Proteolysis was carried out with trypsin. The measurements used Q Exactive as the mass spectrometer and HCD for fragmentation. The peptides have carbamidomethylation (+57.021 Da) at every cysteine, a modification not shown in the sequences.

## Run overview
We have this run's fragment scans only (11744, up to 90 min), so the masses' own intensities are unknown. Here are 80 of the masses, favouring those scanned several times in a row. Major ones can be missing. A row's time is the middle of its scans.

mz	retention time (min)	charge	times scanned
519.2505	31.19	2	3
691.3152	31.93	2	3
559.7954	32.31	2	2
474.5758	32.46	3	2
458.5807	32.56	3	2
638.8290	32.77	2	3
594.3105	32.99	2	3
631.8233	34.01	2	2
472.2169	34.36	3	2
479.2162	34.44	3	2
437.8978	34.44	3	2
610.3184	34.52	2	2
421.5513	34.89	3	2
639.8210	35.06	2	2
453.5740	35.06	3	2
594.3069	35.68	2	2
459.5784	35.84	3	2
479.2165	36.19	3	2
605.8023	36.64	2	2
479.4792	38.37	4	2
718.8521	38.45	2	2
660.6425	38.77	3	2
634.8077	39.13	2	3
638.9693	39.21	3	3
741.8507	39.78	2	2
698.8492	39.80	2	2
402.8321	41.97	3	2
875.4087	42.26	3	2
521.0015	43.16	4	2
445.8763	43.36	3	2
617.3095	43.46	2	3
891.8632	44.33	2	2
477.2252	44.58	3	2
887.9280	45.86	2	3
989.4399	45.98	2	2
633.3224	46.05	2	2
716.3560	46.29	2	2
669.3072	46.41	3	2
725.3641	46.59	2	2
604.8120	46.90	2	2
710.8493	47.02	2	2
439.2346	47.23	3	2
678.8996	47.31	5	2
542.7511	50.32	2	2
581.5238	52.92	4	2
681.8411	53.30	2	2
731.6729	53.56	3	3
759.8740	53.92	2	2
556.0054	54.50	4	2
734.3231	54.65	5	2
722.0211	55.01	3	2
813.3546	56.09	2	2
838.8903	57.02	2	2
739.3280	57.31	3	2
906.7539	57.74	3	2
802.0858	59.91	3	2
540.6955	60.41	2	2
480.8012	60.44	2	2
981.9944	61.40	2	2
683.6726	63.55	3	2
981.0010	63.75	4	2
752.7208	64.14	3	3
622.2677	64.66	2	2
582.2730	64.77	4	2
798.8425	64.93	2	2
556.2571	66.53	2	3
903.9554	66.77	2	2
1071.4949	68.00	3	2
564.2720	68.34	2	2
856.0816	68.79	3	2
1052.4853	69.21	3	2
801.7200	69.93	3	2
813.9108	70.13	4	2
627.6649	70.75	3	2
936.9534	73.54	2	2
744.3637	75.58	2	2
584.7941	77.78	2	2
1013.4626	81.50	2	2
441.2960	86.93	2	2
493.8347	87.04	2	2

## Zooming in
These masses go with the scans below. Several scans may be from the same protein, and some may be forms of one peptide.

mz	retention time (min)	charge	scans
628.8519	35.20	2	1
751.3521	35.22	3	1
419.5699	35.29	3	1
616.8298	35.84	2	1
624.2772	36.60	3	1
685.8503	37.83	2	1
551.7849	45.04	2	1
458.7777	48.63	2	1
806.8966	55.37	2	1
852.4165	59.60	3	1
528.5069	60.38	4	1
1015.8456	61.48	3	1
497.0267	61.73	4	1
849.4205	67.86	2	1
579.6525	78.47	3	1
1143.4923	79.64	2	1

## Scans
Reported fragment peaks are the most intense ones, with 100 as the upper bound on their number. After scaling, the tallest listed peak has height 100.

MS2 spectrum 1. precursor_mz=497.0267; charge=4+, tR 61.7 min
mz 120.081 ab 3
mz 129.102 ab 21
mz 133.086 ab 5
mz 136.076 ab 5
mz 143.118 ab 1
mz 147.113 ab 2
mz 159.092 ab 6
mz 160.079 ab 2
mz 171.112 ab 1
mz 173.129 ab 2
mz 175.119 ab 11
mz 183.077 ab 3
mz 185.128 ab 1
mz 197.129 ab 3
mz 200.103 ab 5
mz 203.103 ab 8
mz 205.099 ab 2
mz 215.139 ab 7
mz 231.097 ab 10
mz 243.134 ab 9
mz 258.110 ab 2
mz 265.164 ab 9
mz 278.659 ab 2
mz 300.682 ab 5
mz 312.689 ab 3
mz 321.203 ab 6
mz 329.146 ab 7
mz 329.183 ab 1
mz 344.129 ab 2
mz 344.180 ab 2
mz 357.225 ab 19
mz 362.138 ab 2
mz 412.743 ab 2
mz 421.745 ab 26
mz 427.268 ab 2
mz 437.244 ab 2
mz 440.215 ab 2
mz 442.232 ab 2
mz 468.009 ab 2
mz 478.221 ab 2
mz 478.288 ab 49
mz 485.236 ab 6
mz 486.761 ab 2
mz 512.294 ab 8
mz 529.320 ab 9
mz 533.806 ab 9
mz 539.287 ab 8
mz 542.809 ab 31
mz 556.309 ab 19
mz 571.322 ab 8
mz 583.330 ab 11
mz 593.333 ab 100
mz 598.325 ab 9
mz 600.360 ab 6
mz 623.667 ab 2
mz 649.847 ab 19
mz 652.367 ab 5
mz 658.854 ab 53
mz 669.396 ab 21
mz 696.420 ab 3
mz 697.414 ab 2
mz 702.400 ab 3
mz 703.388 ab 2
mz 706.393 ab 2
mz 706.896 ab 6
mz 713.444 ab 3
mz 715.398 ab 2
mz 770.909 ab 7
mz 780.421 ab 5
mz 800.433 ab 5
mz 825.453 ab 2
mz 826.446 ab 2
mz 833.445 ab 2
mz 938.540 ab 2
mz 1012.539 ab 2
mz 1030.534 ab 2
Fragment assignments: y1 +R (175.119); y4 +PTR (529.320); y4²⁺ (265.164); y5 +A (600.360); y5²⁺ (300.682); y6 +I (713.444); y6²⁺ (357.225); y7²⁺ +E (421.745); y8²⁺ +L (478.288); y9²⁺ +E (542.809); y10²⁺ +T (593.333); y11²⁺ +M (658.854); y12²⁺ +I (715.398); b4 (427.268); b5 +E (556.309); b5²⁺ (278.659); b6 +I (669.396); b7 +M (800.433); b9 +TE (1030.534); y4-NH3 (512.294); y5-NH3 (583.330); y6-NH3 (696.420); y7-NH3 (825.453); y7-H2O²⁺ (412.743); y8-NH3 (938.540); y9-H2O²⁺ (533.806); y11-H2O²⁺ (649.847); y12-H2O²⁺ (706.393); y13-H2O²⁺ (770.909); b5-NH3 (539.287); b6-NH3 (652.367); internal-IA (185.128); internal-AQ (200.103); internal-TE-CO (203.103); internal-EI-CO (215.139); internal-TE (231.097); internal-EI (243.134); internal-QE (258.110); internal-AQE (329.146); internal-MTE-H2O (344.129); internal-TEL (344.180); internal-MTE (362.138); internal-AQEI (442.232)
Proposed peptides:
#1 VKAQEIMTELEIAPTRR, 95%

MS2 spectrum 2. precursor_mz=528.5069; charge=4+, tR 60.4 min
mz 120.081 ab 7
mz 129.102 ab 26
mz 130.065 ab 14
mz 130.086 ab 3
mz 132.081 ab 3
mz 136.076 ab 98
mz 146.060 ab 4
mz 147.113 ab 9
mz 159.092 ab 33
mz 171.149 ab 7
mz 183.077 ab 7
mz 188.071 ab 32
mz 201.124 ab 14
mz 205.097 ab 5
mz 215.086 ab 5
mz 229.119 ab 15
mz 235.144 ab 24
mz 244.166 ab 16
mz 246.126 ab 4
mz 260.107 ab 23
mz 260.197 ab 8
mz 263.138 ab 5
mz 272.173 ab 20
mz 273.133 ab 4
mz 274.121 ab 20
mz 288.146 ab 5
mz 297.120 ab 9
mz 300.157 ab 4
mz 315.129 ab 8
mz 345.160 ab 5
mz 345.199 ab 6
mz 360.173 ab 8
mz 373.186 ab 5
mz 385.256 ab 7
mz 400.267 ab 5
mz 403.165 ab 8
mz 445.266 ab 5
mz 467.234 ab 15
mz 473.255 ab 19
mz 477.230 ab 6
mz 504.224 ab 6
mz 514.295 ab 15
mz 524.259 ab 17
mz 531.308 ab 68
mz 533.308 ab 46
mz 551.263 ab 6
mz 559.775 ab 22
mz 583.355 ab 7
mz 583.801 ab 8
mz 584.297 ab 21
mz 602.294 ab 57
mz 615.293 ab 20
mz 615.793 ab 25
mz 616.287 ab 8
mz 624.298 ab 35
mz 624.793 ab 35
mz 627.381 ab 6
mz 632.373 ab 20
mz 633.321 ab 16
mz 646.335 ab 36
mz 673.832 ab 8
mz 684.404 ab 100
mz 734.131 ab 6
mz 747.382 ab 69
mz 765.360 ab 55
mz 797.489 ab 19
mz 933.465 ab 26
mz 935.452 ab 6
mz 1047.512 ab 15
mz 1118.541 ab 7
Fragment assignments: y1 +K (147.113); y2 +P (244.166); y3 +R (400.267); y4 +M (531.308); y5 +D (646.335); y6 +T (747.382); y7 +W (933.465); y7²⁺ (467.234); y8 +N (1047.512); y8²⁺ (524.259); y9 +A (1118.541); y9²⁺ (559.775); y10²⁺ +E (624.298); y11²⁺ +V (673.832); b3 +KAC (360.173); b4 +L (473.255); b5 +E (602.294); b6 +Y (765.360); y1-H2O (129.102); y1-NH3 (130.086); y9-NH3²⁺ (551.263); y10-H2O²⁺ (615.293); internal-VE-CO (201.124); internal-VE (229.119); internal-YV-CO (235.144); internal-CL-CO (246.126); internal-YV (263.138); internal-CL (274.121); internal-EAN-H2O (297.120); internal-VEA (300.157); internal-EAN (315.129); internal-ACL (345.160); internal-CLE (403.165); internal-TDMR (504.224); imm Y (136.076); imm W (159.092); y10-H2O²⁺ 13C (615.793)
Proposed peptides:
#1 KACLEYVEANWTDMRPK, 99%

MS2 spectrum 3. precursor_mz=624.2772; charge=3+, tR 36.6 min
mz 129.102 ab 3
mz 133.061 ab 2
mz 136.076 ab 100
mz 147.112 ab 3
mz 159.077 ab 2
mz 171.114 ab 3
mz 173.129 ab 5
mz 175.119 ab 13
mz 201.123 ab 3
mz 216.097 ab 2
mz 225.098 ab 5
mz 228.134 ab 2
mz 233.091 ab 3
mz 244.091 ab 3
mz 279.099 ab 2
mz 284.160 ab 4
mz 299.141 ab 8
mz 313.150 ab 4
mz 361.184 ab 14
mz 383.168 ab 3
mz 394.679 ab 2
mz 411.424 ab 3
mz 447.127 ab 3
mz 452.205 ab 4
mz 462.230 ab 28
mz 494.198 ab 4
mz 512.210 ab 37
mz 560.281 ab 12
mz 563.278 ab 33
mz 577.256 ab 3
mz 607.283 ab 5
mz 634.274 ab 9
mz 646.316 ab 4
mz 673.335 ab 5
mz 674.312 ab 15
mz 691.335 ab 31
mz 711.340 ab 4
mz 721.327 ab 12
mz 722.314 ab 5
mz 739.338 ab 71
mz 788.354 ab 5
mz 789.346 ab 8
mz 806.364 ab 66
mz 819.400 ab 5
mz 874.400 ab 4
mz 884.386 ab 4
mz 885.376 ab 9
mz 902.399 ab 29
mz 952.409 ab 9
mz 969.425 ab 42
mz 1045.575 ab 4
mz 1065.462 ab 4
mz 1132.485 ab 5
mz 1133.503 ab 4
Fragment assignments: y1 +R (175.119); y3 +GE (361.184); y4 +T (462.230); y5 +T (563.278); y6 +Q (691.335); y7 +D (806.364); y8 +Y (969.425); y9 +Y (1132.485); b2 +HS (225.098); b4 +GT (383.168); b5 +E (512.210); b6²⁺ +L (313.150); b7 +N (739.338); b8 +Y (902.399); b9 +Y (1065.462); y6-NH3 (674.312); y7-H2O (788.354); y7-H2O²⁺ (394.679); b5-H2O (494.198); b6-H2O (607.283); b7-H2O (721.327); b7-NH3 (722.314); b8-H2O (884.386); b8-NH3 (885.376); a7 (711.340); a8 (874.400); internal-GT (159.077); internal-DQ-CO (216.097); internal-LN (228.134); internal-DQ (244.091); internal-YD (279.099); imm Y (136.076)
Proposed peptides:
#1 HSGTELNYYDQTTGER, 99%

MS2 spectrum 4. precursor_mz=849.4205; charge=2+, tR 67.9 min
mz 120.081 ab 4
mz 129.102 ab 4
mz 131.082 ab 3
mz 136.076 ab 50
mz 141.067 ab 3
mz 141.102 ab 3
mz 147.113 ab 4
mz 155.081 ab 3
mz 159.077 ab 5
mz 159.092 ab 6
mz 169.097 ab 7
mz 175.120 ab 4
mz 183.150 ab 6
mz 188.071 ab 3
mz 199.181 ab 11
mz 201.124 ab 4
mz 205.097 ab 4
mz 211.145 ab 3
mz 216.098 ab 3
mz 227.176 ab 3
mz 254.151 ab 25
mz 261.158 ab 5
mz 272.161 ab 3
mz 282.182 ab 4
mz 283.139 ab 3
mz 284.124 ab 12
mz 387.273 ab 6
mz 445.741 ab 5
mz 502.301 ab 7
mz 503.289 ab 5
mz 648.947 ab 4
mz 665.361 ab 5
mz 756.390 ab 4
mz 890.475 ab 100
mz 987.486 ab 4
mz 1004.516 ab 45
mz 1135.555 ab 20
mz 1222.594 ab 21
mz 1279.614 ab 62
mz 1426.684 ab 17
Fragment assignments: y1 +R (175.120); y3 +IV (387.273); y4 +D (502.301); y5 +Y (665.361); y7 +PQ (890.475); y7²⁺ (445.741); y8 +N (1004.516); y9 +M (1135.555); y10 +S (1222.594); y11 +G (1279.614); y12 +F (1426.684); b2 +GT (159.077); b3 +L (272.161); y8-NH3 (987.486); b2-H2O (141.067); b3-H2O (254.151); a2 (131.082); internal-FG (205.097); imm F (120.081); imm Y (136.076)
Proposed peptides:
#1 GTLFGSMNPQYDIVR, 99%

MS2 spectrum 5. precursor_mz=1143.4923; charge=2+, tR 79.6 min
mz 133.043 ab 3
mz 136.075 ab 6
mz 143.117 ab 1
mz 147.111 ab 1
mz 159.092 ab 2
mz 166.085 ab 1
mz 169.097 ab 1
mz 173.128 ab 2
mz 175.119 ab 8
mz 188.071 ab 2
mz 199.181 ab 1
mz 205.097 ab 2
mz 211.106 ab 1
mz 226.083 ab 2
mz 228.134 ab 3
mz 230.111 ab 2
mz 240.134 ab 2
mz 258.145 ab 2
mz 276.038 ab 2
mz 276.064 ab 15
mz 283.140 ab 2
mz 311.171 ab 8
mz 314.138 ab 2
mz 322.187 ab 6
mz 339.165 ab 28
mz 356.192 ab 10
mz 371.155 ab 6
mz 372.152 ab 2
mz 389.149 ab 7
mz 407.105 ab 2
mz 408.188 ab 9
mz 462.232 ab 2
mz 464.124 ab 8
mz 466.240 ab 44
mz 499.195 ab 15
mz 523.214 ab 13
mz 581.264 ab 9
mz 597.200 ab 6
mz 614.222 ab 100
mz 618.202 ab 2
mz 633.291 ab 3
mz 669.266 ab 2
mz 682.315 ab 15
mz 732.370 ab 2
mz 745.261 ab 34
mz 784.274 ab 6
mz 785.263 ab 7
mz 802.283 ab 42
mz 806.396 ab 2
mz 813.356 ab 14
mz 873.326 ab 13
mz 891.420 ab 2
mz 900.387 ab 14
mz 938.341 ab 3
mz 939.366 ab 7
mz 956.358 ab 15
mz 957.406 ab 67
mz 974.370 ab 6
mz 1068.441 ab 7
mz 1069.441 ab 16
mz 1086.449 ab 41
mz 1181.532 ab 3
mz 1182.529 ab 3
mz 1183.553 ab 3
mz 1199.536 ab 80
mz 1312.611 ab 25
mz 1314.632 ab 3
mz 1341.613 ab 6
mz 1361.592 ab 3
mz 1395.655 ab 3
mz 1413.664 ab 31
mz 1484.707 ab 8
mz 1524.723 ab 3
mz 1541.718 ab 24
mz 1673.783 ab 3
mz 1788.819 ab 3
Fragment assignments: y1 +R (175.119); y2 +F (322.187); y4 +GS (466.240); y5 +D (581.264); y6 +T (682.315); y7 +M (813.356); y8 +S (900.387); y9 +G (957.406); y10 +E (1086.449); y11 +L (1199.536); y12 +I (1312.611); y13 +T (1413.664); y14 +A (1484.707); y15 +G (1541.718); b2 +[Gln->pyro-Glu]-QN (226.083); b3 +L (339.165); b4 +C (499.195); b5 +D (614.222); b6 +M (745.261); b7 +G (802.283); b8 +A (873.326); b9 +T (974.370); y10-H2O (1068.441); y11-H2O (1181.532); y13-H2O (1395.655); b5-NH3 (597.200); b7-H2O (784.274); b7-NH3 (785.263); b9-H2O (956.358); b10-H2O (1069.441); b11-H2O (1182.529); a3 (311.171); internal-NL (228.134); internal-GAT (230.111); internal-CD (276.064); internal-LCD (389.149); internal-CDM (407.105); internal-CDMG (464.124); imm C(cam) (133.043)
Proposed peptides:
#1 [Gln->pyro-Glu]-QNLCDMGATILEGSMTDGSFR, 99%

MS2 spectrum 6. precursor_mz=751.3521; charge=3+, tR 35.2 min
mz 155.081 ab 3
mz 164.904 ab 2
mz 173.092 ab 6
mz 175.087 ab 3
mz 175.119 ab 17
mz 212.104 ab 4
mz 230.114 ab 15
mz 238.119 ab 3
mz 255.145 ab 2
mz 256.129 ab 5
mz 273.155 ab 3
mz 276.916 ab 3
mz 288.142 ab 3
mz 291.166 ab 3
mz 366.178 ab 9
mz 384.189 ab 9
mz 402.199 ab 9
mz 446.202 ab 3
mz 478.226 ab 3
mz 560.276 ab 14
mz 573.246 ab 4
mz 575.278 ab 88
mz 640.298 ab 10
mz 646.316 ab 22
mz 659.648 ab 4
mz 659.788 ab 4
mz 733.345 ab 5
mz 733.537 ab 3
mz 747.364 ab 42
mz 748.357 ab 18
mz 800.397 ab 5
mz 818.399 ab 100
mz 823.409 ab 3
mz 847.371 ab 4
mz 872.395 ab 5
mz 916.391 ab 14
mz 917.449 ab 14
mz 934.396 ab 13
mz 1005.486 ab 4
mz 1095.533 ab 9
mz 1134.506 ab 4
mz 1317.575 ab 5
Fragment assignments: y1 +R (175.119); y4 +STD (478.226); y5 +P (575.278); y5²⁺ (288.142); y6 +A (646.316); y7 +T (747.364); y8 +A (818.399); b2 +AT (173.092); b4 +TQ (402.199); b7 +PAY (733.345); b11 (1134.506); y8-H2O (800.397); b2-H2O (155.081); b3-H2O (256.129); b4-H2O (384.189); b13-H2O (1317.575); internal-TQ-H2O (212.104); internal-TQ (230.114); internal-PAYN (446.202)
Proposed peptides:
#1 ATTQPAYNSAENSVATAPSTDR, 90%

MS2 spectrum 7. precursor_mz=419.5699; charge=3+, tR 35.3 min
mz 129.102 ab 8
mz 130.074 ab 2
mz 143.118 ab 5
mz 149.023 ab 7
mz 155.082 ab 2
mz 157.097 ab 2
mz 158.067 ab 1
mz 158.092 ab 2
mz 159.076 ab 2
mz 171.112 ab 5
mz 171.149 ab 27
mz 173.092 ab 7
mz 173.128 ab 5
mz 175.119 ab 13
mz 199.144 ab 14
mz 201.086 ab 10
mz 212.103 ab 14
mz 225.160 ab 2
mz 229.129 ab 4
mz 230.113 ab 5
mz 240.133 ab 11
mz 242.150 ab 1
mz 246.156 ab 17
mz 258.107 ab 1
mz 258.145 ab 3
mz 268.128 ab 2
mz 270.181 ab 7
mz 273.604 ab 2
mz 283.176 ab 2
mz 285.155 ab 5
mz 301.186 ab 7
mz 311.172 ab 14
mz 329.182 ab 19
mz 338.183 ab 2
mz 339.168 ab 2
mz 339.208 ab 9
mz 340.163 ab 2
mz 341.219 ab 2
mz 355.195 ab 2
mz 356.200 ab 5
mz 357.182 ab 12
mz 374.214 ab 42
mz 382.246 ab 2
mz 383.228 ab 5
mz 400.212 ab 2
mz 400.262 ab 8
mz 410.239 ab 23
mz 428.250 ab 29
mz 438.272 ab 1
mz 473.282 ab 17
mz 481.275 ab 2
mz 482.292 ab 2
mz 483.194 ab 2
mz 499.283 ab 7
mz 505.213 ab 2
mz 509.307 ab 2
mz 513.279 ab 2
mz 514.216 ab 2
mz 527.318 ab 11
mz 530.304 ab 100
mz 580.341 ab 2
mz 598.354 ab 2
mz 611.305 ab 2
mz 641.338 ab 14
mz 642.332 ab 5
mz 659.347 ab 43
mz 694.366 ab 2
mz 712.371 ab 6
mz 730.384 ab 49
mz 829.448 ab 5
Fragment assignments: y1 +R (175.119); y2 +A (246.156); y3 +Q (374.214); y4 +V (473.282); y5 +G (530.304); y6 +E (659.347); y7 +A (730.384); y8 +V (829.448); b2 +VV (199.144); b3 +A (270.181); b5 +SA (428.250); b6 +V (527.318); b7 +A (598.354); y1-NH3 (158.092); y2-NH3 (229.129); y5-NH3 (513.279); y6-H2O (641.338); y7-H2O (712.371); b5-H2O (410.239); b6-H2O (509.307); b7-H2O (580.341); a2 (171.149); internal-GV-CO (129.102); internal-VA-CO (143.118); internal-GV (157.097); internal-AS (159.076); internal-VA (171.112); internal-AE-CO (173.092); internal-AE (201.086); internal-ASA-H2O (212.103); internal-ASA (230.113); internal-VAS-H2O (240.133); internal-AVA (242.150); internal-AEG (258.107); internal-VAS (258.145); internal-GVQ (285.155); internal-VASA (329.182)
Proposed peptides:
#1 VVASAVAEGVQAR, 99%

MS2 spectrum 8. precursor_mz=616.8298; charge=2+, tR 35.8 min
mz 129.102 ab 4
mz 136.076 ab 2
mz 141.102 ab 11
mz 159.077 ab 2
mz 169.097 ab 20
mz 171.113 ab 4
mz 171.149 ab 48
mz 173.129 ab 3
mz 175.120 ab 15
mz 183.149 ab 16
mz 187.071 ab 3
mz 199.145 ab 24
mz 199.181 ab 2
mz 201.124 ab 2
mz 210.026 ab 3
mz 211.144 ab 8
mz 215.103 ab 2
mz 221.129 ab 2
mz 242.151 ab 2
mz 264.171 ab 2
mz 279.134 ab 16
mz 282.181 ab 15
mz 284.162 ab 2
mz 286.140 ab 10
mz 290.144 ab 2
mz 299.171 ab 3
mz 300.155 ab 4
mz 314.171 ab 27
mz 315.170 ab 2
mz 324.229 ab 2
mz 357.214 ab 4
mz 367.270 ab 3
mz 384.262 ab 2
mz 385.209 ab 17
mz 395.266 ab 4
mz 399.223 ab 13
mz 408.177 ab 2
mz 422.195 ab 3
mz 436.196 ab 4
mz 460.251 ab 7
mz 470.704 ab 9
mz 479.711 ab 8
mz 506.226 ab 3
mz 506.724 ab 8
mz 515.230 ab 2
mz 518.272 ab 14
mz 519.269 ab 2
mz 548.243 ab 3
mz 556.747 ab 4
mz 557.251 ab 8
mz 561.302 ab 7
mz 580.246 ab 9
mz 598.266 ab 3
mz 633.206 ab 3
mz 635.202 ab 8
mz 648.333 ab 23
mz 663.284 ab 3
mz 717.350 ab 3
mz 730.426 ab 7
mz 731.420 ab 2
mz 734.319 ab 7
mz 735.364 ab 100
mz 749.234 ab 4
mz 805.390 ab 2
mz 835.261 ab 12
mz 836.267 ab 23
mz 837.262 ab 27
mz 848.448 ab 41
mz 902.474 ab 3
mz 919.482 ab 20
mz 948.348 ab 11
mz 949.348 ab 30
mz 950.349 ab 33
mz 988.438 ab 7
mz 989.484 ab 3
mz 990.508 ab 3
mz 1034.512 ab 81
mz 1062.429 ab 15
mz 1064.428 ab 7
Fragment assignments: y1 +R (175.120); y2 +D (290.144); y4 +AV (460.251); y5 +T (561.302); y6 +S (648.333); y7 +S (735.364); y8 +I (848.448); y9 +A (919.482); y10 +D (1034.512); b2 +VV (199.145); b3 +D (314.171); b4 +A (385.209); y7-H2O (717.350); a2 (171.149); a4 (357.214); internal-DA-CO (159.077); internal-AV (171.113); internal-IS-CO (173.129); internal-DA (187.071); internal-IS (201.124); internal-VD (215.103); internal-VDA (286.140); internal-DAI (300.155); internal-VDAI (399.223)
Proposed peptides:
#1 VVDAISSTAVDR, 99%

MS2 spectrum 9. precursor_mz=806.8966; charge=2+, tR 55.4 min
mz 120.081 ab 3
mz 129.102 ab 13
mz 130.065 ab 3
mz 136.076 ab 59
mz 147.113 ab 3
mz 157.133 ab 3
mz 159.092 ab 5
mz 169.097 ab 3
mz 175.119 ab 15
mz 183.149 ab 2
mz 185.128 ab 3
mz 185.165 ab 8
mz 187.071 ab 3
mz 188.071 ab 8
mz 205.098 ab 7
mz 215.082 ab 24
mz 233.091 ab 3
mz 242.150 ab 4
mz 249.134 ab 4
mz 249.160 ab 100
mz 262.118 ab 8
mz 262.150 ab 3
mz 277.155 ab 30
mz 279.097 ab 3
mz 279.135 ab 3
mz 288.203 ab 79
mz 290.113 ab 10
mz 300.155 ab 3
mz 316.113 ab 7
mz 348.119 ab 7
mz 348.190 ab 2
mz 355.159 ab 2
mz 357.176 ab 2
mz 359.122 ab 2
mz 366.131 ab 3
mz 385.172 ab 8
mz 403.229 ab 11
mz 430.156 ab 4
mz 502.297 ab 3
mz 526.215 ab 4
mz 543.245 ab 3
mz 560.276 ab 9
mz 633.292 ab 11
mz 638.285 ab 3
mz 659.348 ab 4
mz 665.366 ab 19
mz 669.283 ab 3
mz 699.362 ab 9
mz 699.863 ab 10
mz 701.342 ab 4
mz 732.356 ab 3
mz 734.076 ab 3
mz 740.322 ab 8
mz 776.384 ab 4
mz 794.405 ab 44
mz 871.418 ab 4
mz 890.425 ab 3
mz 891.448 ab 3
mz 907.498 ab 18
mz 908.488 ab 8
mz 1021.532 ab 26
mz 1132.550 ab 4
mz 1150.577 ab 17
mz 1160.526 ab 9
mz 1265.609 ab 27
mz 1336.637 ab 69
Fragment assignments: y1 +R (175.119); y2 +I (288.203); y3 +D (403.229); y4 +V (502.297); y5 +Y (665.366); y6 +E (794.405); y7 +I (907.498); y8 +N (1021.532); y9 +E (1150.577); y10 +D (1265.609); y11 +A (1336.637); b2 +YI (277.155); b3 +A (348.190); y6-H2O (776.384); y9-H2O (1132.550); a2 (249.160); internal-IA-CO (157.133); internal-IA (185.128); internal-AD (187.071); internal-IAD (300.155); internal-ADE (316.113); internal-ENI (357.176); internal-DEN (359.122); internal-ADEN (430.156); imm Y (136.076)
Proposed peptides:
#1 YIADENIEYVDIR, 99%

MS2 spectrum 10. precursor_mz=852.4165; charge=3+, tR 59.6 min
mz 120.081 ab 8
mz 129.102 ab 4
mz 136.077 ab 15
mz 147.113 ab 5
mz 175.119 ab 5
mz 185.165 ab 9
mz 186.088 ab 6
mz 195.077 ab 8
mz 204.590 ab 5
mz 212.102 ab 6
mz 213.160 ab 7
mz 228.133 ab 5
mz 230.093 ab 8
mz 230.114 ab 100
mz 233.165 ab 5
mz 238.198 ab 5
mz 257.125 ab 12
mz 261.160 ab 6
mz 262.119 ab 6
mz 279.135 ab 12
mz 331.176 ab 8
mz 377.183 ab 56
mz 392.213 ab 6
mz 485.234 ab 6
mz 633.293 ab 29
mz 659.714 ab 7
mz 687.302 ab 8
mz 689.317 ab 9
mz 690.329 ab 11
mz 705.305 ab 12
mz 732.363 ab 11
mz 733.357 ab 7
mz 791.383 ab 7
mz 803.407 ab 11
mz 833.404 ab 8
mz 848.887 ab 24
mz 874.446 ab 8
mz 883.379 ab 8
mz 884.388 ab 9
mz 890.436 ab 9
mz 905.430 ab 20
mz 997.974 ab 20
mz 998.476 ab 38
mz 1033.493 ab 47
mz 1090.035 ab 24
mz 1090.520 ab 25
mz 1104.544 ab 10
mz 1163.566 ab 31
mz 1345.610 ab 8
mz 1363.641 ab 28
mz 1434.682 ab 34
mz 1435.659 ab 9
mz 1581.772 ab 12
Fragment assignments: y1 +K (147.113); y6 (705.305); y7 +K (833.404); y10 +SAI (1104.544); y13 +GSD (1363.641); y14 +A (1434.682); y15²⁺ +F (791.383); y16²⁺ +D (848.887); y17²⁺ +I (905.430); y19²⁺ +GQ (997.974); y20²⁺ +A (1033.493); y21²⁺ +I (1090.035); y22²⁺ +F (1163.566); b2 +TQ (230.114); b3 +F (377.183); y1-H2O (129.102); y6-H2O (687.302); y13-H2O (1345.610); b2-H2O (212.102); internal-GQ (186.088); internal-FI-CO (233.165); internal-AGQ (257.125); internal-FI (261.160); imm F (120.081); y19²⁺ 13C (998.476)
Proposed peptides:
#1 TQFIAGQIDFAGSDSAIKDEQADK, 99%

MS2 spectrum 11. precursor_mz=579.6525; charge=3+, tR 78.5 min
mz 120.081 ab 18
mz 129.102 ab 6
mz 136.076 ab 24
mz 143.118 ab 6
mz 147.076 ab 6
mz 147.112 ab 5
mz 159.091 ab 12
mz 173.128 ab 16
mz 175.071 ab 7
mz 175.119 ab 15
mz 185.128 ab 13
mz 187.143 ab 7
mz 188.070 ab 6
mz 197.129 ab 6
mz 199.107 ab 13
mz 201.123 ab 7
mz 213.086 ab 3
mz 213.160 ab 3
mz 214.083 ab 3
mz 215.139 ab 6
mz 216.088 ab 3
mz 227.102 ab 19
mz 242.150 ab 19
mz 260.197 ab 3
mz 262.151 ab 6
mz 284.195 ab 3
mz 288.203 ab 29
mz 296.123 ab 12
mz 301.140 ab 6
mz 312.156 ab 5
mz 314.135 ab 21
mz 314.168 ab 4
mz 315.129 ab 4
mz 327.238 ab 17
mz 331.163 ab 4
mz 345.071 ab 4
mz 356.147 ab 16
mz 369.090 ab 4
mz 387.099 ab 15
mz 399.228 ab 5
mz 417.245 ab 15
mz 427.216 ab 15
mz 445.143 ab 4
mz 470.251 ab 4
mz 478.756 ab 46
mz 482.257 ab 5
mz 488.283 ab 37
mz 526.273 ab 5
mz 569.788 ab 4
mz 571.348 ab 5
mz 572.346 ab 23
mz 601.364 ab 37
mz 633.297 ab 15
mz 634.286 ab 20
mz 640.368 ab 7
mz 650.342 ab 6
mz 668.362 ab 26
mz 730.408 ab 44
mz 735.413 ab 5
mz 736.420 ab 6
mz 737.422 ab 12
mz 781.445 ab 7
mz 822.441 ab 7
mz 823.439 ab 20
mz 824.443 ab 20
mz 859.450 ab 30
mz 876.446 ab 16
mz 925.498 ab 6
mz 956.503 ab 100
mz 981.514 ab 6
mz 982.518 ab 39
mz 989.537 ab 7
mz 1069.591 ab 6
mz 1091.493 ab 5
Fragment assignments: y1 +R (175.119); y2 +L (288.203); y3 +E (417.245); y4 +A (488.283); y5 +L (601.364); y6 +E (730.408); y7 +E (859.450); y8 +P (956.503); y8²⁺ (478.756); y9 +L (1069.591); b2 +LA (185.128); b3 +G (242.150); b7 (668.362); b8 +L (781.445); b10-H2O (989.537); a7 (640.368); internal-PE-CO (199.107); internal-PE (227.102); internal-PSE-H2O (296.123); internal-PSE (314.135); internal-ELA (314.168); internal-PEE (356.147); internal-LPSE (427.216)
Proposed peptides:
#1 LAGLPSELPEELAELR, 99%

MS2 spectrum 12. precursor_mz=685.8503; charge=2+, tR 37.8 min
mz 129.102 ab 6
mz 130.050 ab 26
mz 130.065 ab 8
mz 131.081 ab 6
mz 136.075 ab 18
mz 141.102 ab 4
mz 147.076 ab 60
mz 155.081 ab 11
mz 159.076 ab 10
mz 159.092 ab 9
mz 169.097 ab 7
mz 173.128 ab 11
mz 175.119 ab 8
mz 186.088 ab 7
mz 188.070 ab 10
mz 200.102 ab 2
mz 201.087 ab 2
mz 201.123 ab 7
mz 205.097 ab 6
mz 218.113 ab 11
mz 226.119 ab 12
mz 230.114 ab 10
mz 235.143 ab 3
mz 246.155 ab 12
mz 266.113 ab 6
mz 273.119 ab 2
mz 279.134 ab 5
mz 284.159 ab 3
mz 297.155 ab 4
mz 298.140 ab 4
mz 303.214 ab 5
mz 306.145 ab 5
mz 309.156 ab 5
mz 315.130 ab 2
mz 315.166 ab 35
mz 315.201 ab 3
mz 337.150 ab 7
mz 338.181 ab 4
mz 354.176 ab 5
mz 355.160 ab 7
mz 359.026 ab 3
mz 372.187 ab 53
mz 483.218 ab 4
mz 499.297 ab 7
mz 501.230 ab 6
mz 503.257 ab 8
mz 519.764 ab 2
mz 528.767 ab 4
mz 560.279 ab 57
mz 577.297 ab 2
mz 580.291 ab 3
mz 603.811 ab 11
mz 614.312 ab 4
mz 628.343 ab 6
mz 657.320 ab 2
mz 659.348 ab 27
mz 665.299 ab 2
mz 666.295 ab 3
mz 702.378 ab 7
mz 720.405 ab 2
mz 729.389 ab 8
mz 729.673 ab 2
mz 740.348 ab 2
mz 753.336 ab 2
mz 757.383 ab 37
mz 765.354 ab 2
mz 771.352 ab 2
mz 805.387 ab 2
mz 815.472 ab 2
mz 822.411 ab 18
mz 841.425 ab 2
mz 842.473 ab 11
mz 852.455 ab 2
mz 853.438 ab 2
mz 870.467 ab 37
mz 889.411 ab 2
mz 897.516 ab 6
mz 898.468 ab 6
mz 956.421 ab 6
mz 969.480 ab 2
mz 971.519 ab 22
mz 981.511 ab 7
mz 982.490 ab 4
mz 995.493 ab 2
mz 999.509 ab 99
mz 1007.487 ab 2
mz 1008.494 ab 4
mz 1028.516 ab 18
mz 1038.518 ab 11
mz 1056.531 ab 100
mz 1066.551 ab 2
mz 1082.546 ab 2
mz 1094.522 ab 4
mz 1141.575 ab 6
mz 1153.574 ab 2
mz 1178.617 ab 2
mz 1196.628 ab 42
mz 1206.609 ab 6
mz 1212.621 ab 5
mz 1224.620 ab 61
Fragment assignments: y1 +Q (147.076); y2 +A (218.113); y3 +P (315.166); y4 +G (372.187); y5 +E (501.230); y6 +L (614.312); y10 (1141.575); y11 +A (1212.621); b2 +SA (159.076); b3 +A (230.114); b5 +IR (499.297); b6 +E (628.343); b7 +E (757.383); b8 +L (870.467); b9 +E (999.509); b10 +G (1056.531); b10²⁺ (528.767); b11 +P (1153.574); b11²⁺ (577.297); b12 +A (1224.620); y1-NH3 (130.050); y2-H2O (200.102); y2-NH3 (201.087); y3-H2O (297.155); y3-NH3 (298.140); y4-H2O (354.176); y4-NH3 (355.160); y5-H2O (483.218); b8-H2O (852.455); b8-NH3 (853.438); b9-NH3 (982.490); b10-H2O (1038.518); b10-H2O²⁺ (519.764); b12-H2O (1206.609); b12-H2O²⁺ (603.811); a2 (131.081); a7 (729.389); a8 (842.473); a9 (971.519); a12 (1196.628); internal-PA-CO (141.102); internal-GP (155.081); internal-PA (169.097); internal-GPA (226.119)
Proposed peptides:
#1 SAAIREELEGPAQ, 99%

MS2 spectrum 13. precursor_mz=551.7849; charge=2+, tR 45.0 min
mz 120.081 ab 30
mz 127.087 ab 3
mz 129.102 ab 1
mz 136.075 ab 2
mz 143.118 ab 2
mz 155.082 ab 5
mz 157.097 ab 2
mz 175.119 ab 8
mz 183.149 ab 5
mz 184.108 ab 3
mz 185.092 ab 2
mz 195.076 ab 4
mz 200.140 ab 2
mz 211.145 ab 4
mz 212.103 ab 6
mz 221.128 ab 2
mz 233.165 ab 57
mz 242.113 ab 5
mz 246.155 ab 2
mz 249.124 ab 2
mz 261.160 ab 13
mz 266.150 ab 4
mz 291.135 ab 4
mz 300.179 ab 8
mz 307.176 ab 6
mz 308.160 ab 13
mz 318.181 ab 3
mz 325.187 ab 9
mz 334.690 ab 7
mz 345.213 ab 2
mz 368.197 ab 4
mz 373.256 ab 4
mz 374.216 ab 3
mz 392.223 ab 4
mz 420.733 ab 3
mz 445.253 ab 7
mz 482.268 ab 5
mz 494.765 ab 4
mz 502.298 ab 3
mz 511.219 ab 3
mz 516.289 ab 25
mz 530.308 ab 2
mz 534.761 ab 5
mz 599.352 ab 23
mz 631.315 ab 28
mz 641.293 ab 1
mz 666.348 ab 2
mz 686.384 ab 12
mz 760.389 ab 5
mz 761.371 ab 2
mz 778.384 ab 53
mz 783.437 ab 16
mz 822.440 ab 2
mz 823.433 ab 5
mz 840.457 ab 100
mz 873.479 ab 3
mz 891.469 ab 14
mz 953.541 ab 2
Fragment assignments: y1 +R (175.119); y2 +A (246.155); y3 +Q (374.216); y4 +A (445.253); y5 +A (516.289); y6 +D (631.315); y7 +F (778.384); y8 +L (891.469); y9²⁺ +P (494.765); b2 +NP (212.103); b3 +L (325.187); b2-NH3 (195.076); b3-H2O (307.176); b3-NH3 (308.160); b6-NH3 (641.293); a2 (184.108); internal-PL-CO (183.149); internal-PL (211.145); imm F (120.081)
Proposed peptides:
#1 NPLFDAAQAR, 99%
Probable second peptide in the scan: FIGPSPEVVR, 2+, precursor 550.80. Ions: b2 (261.160); b3 (318.181); y3 (373.256); y4 (502.298); y5 (599.352); y6 (686.384); y7 (783.437); y8 (840.457); y9 (953.541)

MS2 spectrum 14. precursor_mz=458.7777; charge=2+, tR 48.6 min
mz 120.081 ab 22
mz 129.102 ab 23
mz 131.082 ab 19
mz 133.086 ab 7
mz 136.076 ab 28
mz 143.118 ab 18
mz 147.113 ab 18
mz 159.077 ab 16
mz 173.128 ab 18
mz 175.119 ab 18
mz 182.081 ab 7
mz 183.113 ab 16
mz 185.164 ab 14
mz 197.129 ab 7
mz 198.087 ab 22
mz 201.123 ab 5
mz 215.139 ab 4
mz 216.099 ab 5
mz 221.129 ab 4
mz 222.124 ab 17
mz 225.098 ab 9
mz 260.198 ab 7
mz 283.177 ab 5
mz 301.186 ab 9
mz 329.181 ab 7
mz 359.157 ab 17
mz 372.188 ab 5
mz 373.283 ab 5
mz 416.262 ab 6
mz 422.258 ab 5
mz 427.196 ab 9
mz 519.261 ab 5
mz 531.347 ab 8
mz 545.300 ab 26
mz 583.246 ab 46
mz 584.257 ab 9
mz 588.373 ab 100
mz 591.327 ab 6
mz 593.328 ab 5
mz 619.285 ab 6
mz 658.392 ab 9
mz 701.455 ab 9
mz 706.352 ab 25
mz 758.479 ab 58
Fragment assignments: y1 +K (147.113); y2 +L (260.198); y3 +L (373.283); y5 +SA (531.347); y6 +G (588.373); y7 +L (701.455); y8 +G (758.479); b2 +GT (159.077); b3 +G (216.099); b4 +L (329.181); y1-H2O (129.102); b3-H2O (198.087); a2 (131.082); a4 (301.186)
Proposed peptides:
#1 GTGLGSALLK, 99%

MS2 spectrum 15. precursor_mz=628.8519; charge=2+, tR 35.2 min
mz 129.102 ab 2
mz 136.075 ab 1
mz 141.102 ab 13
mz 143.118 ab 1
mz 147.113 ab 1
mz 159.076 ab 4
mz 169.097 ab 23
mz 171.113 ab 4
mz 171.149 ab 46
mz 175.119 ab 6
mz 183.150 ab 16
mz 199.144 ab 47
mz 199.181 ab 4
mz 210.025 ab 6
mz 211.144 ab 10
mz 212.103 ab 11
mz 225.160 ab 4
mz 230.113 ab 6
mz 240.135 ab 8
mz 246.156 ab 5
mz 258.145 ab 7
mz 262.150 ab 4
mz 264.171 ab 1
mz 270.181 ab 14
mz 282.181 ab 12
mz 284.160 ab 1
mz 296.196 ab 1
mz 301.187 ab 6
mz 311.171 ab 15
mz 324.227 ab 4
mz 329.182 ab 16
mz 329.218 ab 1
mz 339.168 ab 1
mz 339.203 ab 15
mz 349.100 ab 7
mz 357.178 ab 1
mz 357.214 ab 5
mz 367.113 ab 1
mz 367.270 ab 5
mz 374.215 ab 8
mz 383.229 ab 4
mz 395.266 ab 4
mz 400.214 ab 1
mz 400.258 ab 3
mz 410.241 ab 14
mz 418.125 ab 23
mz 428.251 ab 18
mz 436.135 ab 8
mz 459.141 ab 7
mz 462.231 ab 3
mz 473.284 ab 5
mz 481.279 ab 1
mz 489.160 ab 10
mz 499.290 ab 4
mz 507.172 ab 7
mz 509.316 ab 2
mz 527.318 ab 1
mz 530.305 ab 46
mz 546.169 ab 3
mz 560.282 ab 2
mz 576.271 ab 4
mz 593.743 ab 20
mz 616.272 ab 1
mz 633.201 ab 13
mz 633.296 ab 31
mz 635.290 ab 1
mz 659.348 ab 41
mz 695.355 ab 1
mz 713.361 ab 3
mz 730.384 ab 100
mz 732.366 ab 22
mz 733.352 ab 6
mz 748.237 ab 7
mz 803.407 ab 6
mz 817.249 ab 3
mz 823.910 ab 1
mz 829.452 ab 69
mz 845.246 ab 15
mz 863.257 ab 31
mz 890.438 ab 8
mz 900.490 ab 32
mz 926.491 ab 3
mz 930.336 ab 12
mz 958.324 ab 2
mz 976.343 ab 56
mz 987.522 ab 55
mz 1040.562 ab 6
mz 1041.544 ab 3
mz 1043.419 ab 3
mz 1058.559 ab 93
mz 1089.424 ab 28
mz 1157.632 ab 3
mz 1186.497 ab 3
Same neutral mass as scan 7, in a different charge state and at about the same time. Shared peaks include scan 7's y1, y2, y3, y4, y5, y6, y7 and y8.
Fragment assignments: y1 +R (175.119); y2 +A (246.156); y3 +Q (374.215); y4 +V (473.284); y5 +G (530.305); y6 +E (659.348); y7 +A (730.384); y8 +V (829.452); y9 +A (900.490); y10 +S (987.522); y11 +A (1058.559); y12 +V (1157.632); b2 +VV (199.144); b3 +A (270.181); b4 +S (357.214); b5 +A (428.251); b6 +V (527.318); y7-NH3 (713.361); b4-H2O (339.203); b5-H2O (410.241); a2 (171.149); a4 (329.218); a5 (400.258); internal-VA-CO (143.118); internal-AS (159.076); internal-VA (171.113); internal-ASA-H2O (212.103); internal-ASA (230.113); internal-VAS-H2O (240.135); internal-VAS (258.145); internal-VASA (329.182); internal-VAEG (357.178)
Proposed peptides:
#1 VVASAVAEGVQAR, 99%

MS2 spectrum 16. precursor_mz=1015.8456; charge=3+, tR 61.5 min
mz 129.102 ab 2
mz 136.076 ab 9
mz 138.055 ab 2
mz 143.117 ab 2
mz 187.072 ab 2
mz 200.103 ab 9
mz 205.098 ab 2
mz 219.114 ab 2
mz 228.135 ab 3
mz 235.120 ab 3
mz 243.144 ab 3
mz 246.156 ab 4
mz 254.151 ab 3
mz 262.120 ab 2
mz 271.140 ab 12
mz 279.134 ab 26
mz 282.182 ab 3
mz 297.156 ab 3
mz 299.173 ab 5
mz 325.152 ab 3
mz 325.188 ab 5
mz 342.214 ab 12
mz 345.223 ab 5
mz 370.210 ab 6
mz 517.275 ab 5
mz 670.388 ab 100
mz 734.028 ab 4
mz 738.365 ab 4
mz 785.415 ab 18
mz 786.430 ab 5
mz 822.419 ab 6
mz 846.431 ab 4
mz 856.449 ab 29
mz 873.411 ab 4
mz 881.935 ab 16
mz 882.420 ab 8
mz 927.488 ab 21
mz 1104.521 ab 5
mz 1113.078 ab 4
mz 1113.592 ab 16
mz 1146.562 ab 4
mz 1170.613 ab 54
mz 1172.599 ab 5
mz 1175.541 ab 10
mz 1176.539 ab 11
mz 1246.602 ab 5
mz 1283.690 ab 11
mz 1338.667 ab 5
Fragment assignments: y2 +AR (246.156); y3 +V (345.223); y6 +PVE (670.388); y7 +D (785.415); y8 +A (856.449); y9 +A (927.488); y11 +VS (1113.592); y12 +G (1170.613); y13 +L (1283.690); y28²⁺ (1338.667); b3 +AGA (200.103); b4 +A (271.140); b5 +V (370.210); b6 +F (517.275); b9 +APH (822.419); b20²⁺ (881.935); b13-H2O (1146.562); b20-NH3²⁺ (873.411); a4 (243.144); a5 (342.214); internal-GE (187.072); internal-FA (219.114); internal-IGG (228.135); internal-PH (235.120); internal-NAL (299.173)
Proposed peptides:
#1 AGAAVFAPHPGTSIGGGENALGVSAADPVEVAR, 90%

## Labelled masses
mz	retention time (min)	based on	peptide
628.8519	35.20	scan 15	VVASAVAEGVQAR
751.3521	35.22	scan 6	ATTQPAYNSAENSVATAPSTDR
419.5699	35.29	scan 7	VVASAVAEGVQAR
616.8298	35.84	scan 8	VVDAISSTAVDR
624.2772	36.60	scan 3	HSGTELNYYDQTTGER
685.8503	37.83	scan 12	SAAIREELEGPAQ
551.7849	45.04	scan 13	NPLFDAAQAR
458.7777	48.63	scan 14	GTGLGSALLK
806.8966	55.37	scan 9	YIADENIEYVDIR
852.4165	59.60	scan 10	TQFIAGQIDFAGSDSAIKDEQADK
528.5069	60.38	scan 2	KACLEYVEANWTDMRPK
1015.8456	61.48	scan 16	AGAAVFAPHPGTSIGGGENALGVSAADPVEVAR
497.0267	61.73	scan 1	VKAQEIMTELEIAPTRR
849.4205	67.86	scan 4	GTLFGSMNPQYDIVR
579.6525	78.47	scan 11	LAGLPSELPEELAELR
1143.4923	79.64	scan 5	[Gln->pyro-Glu]-QNLCDMGATILEGSMTDGSFR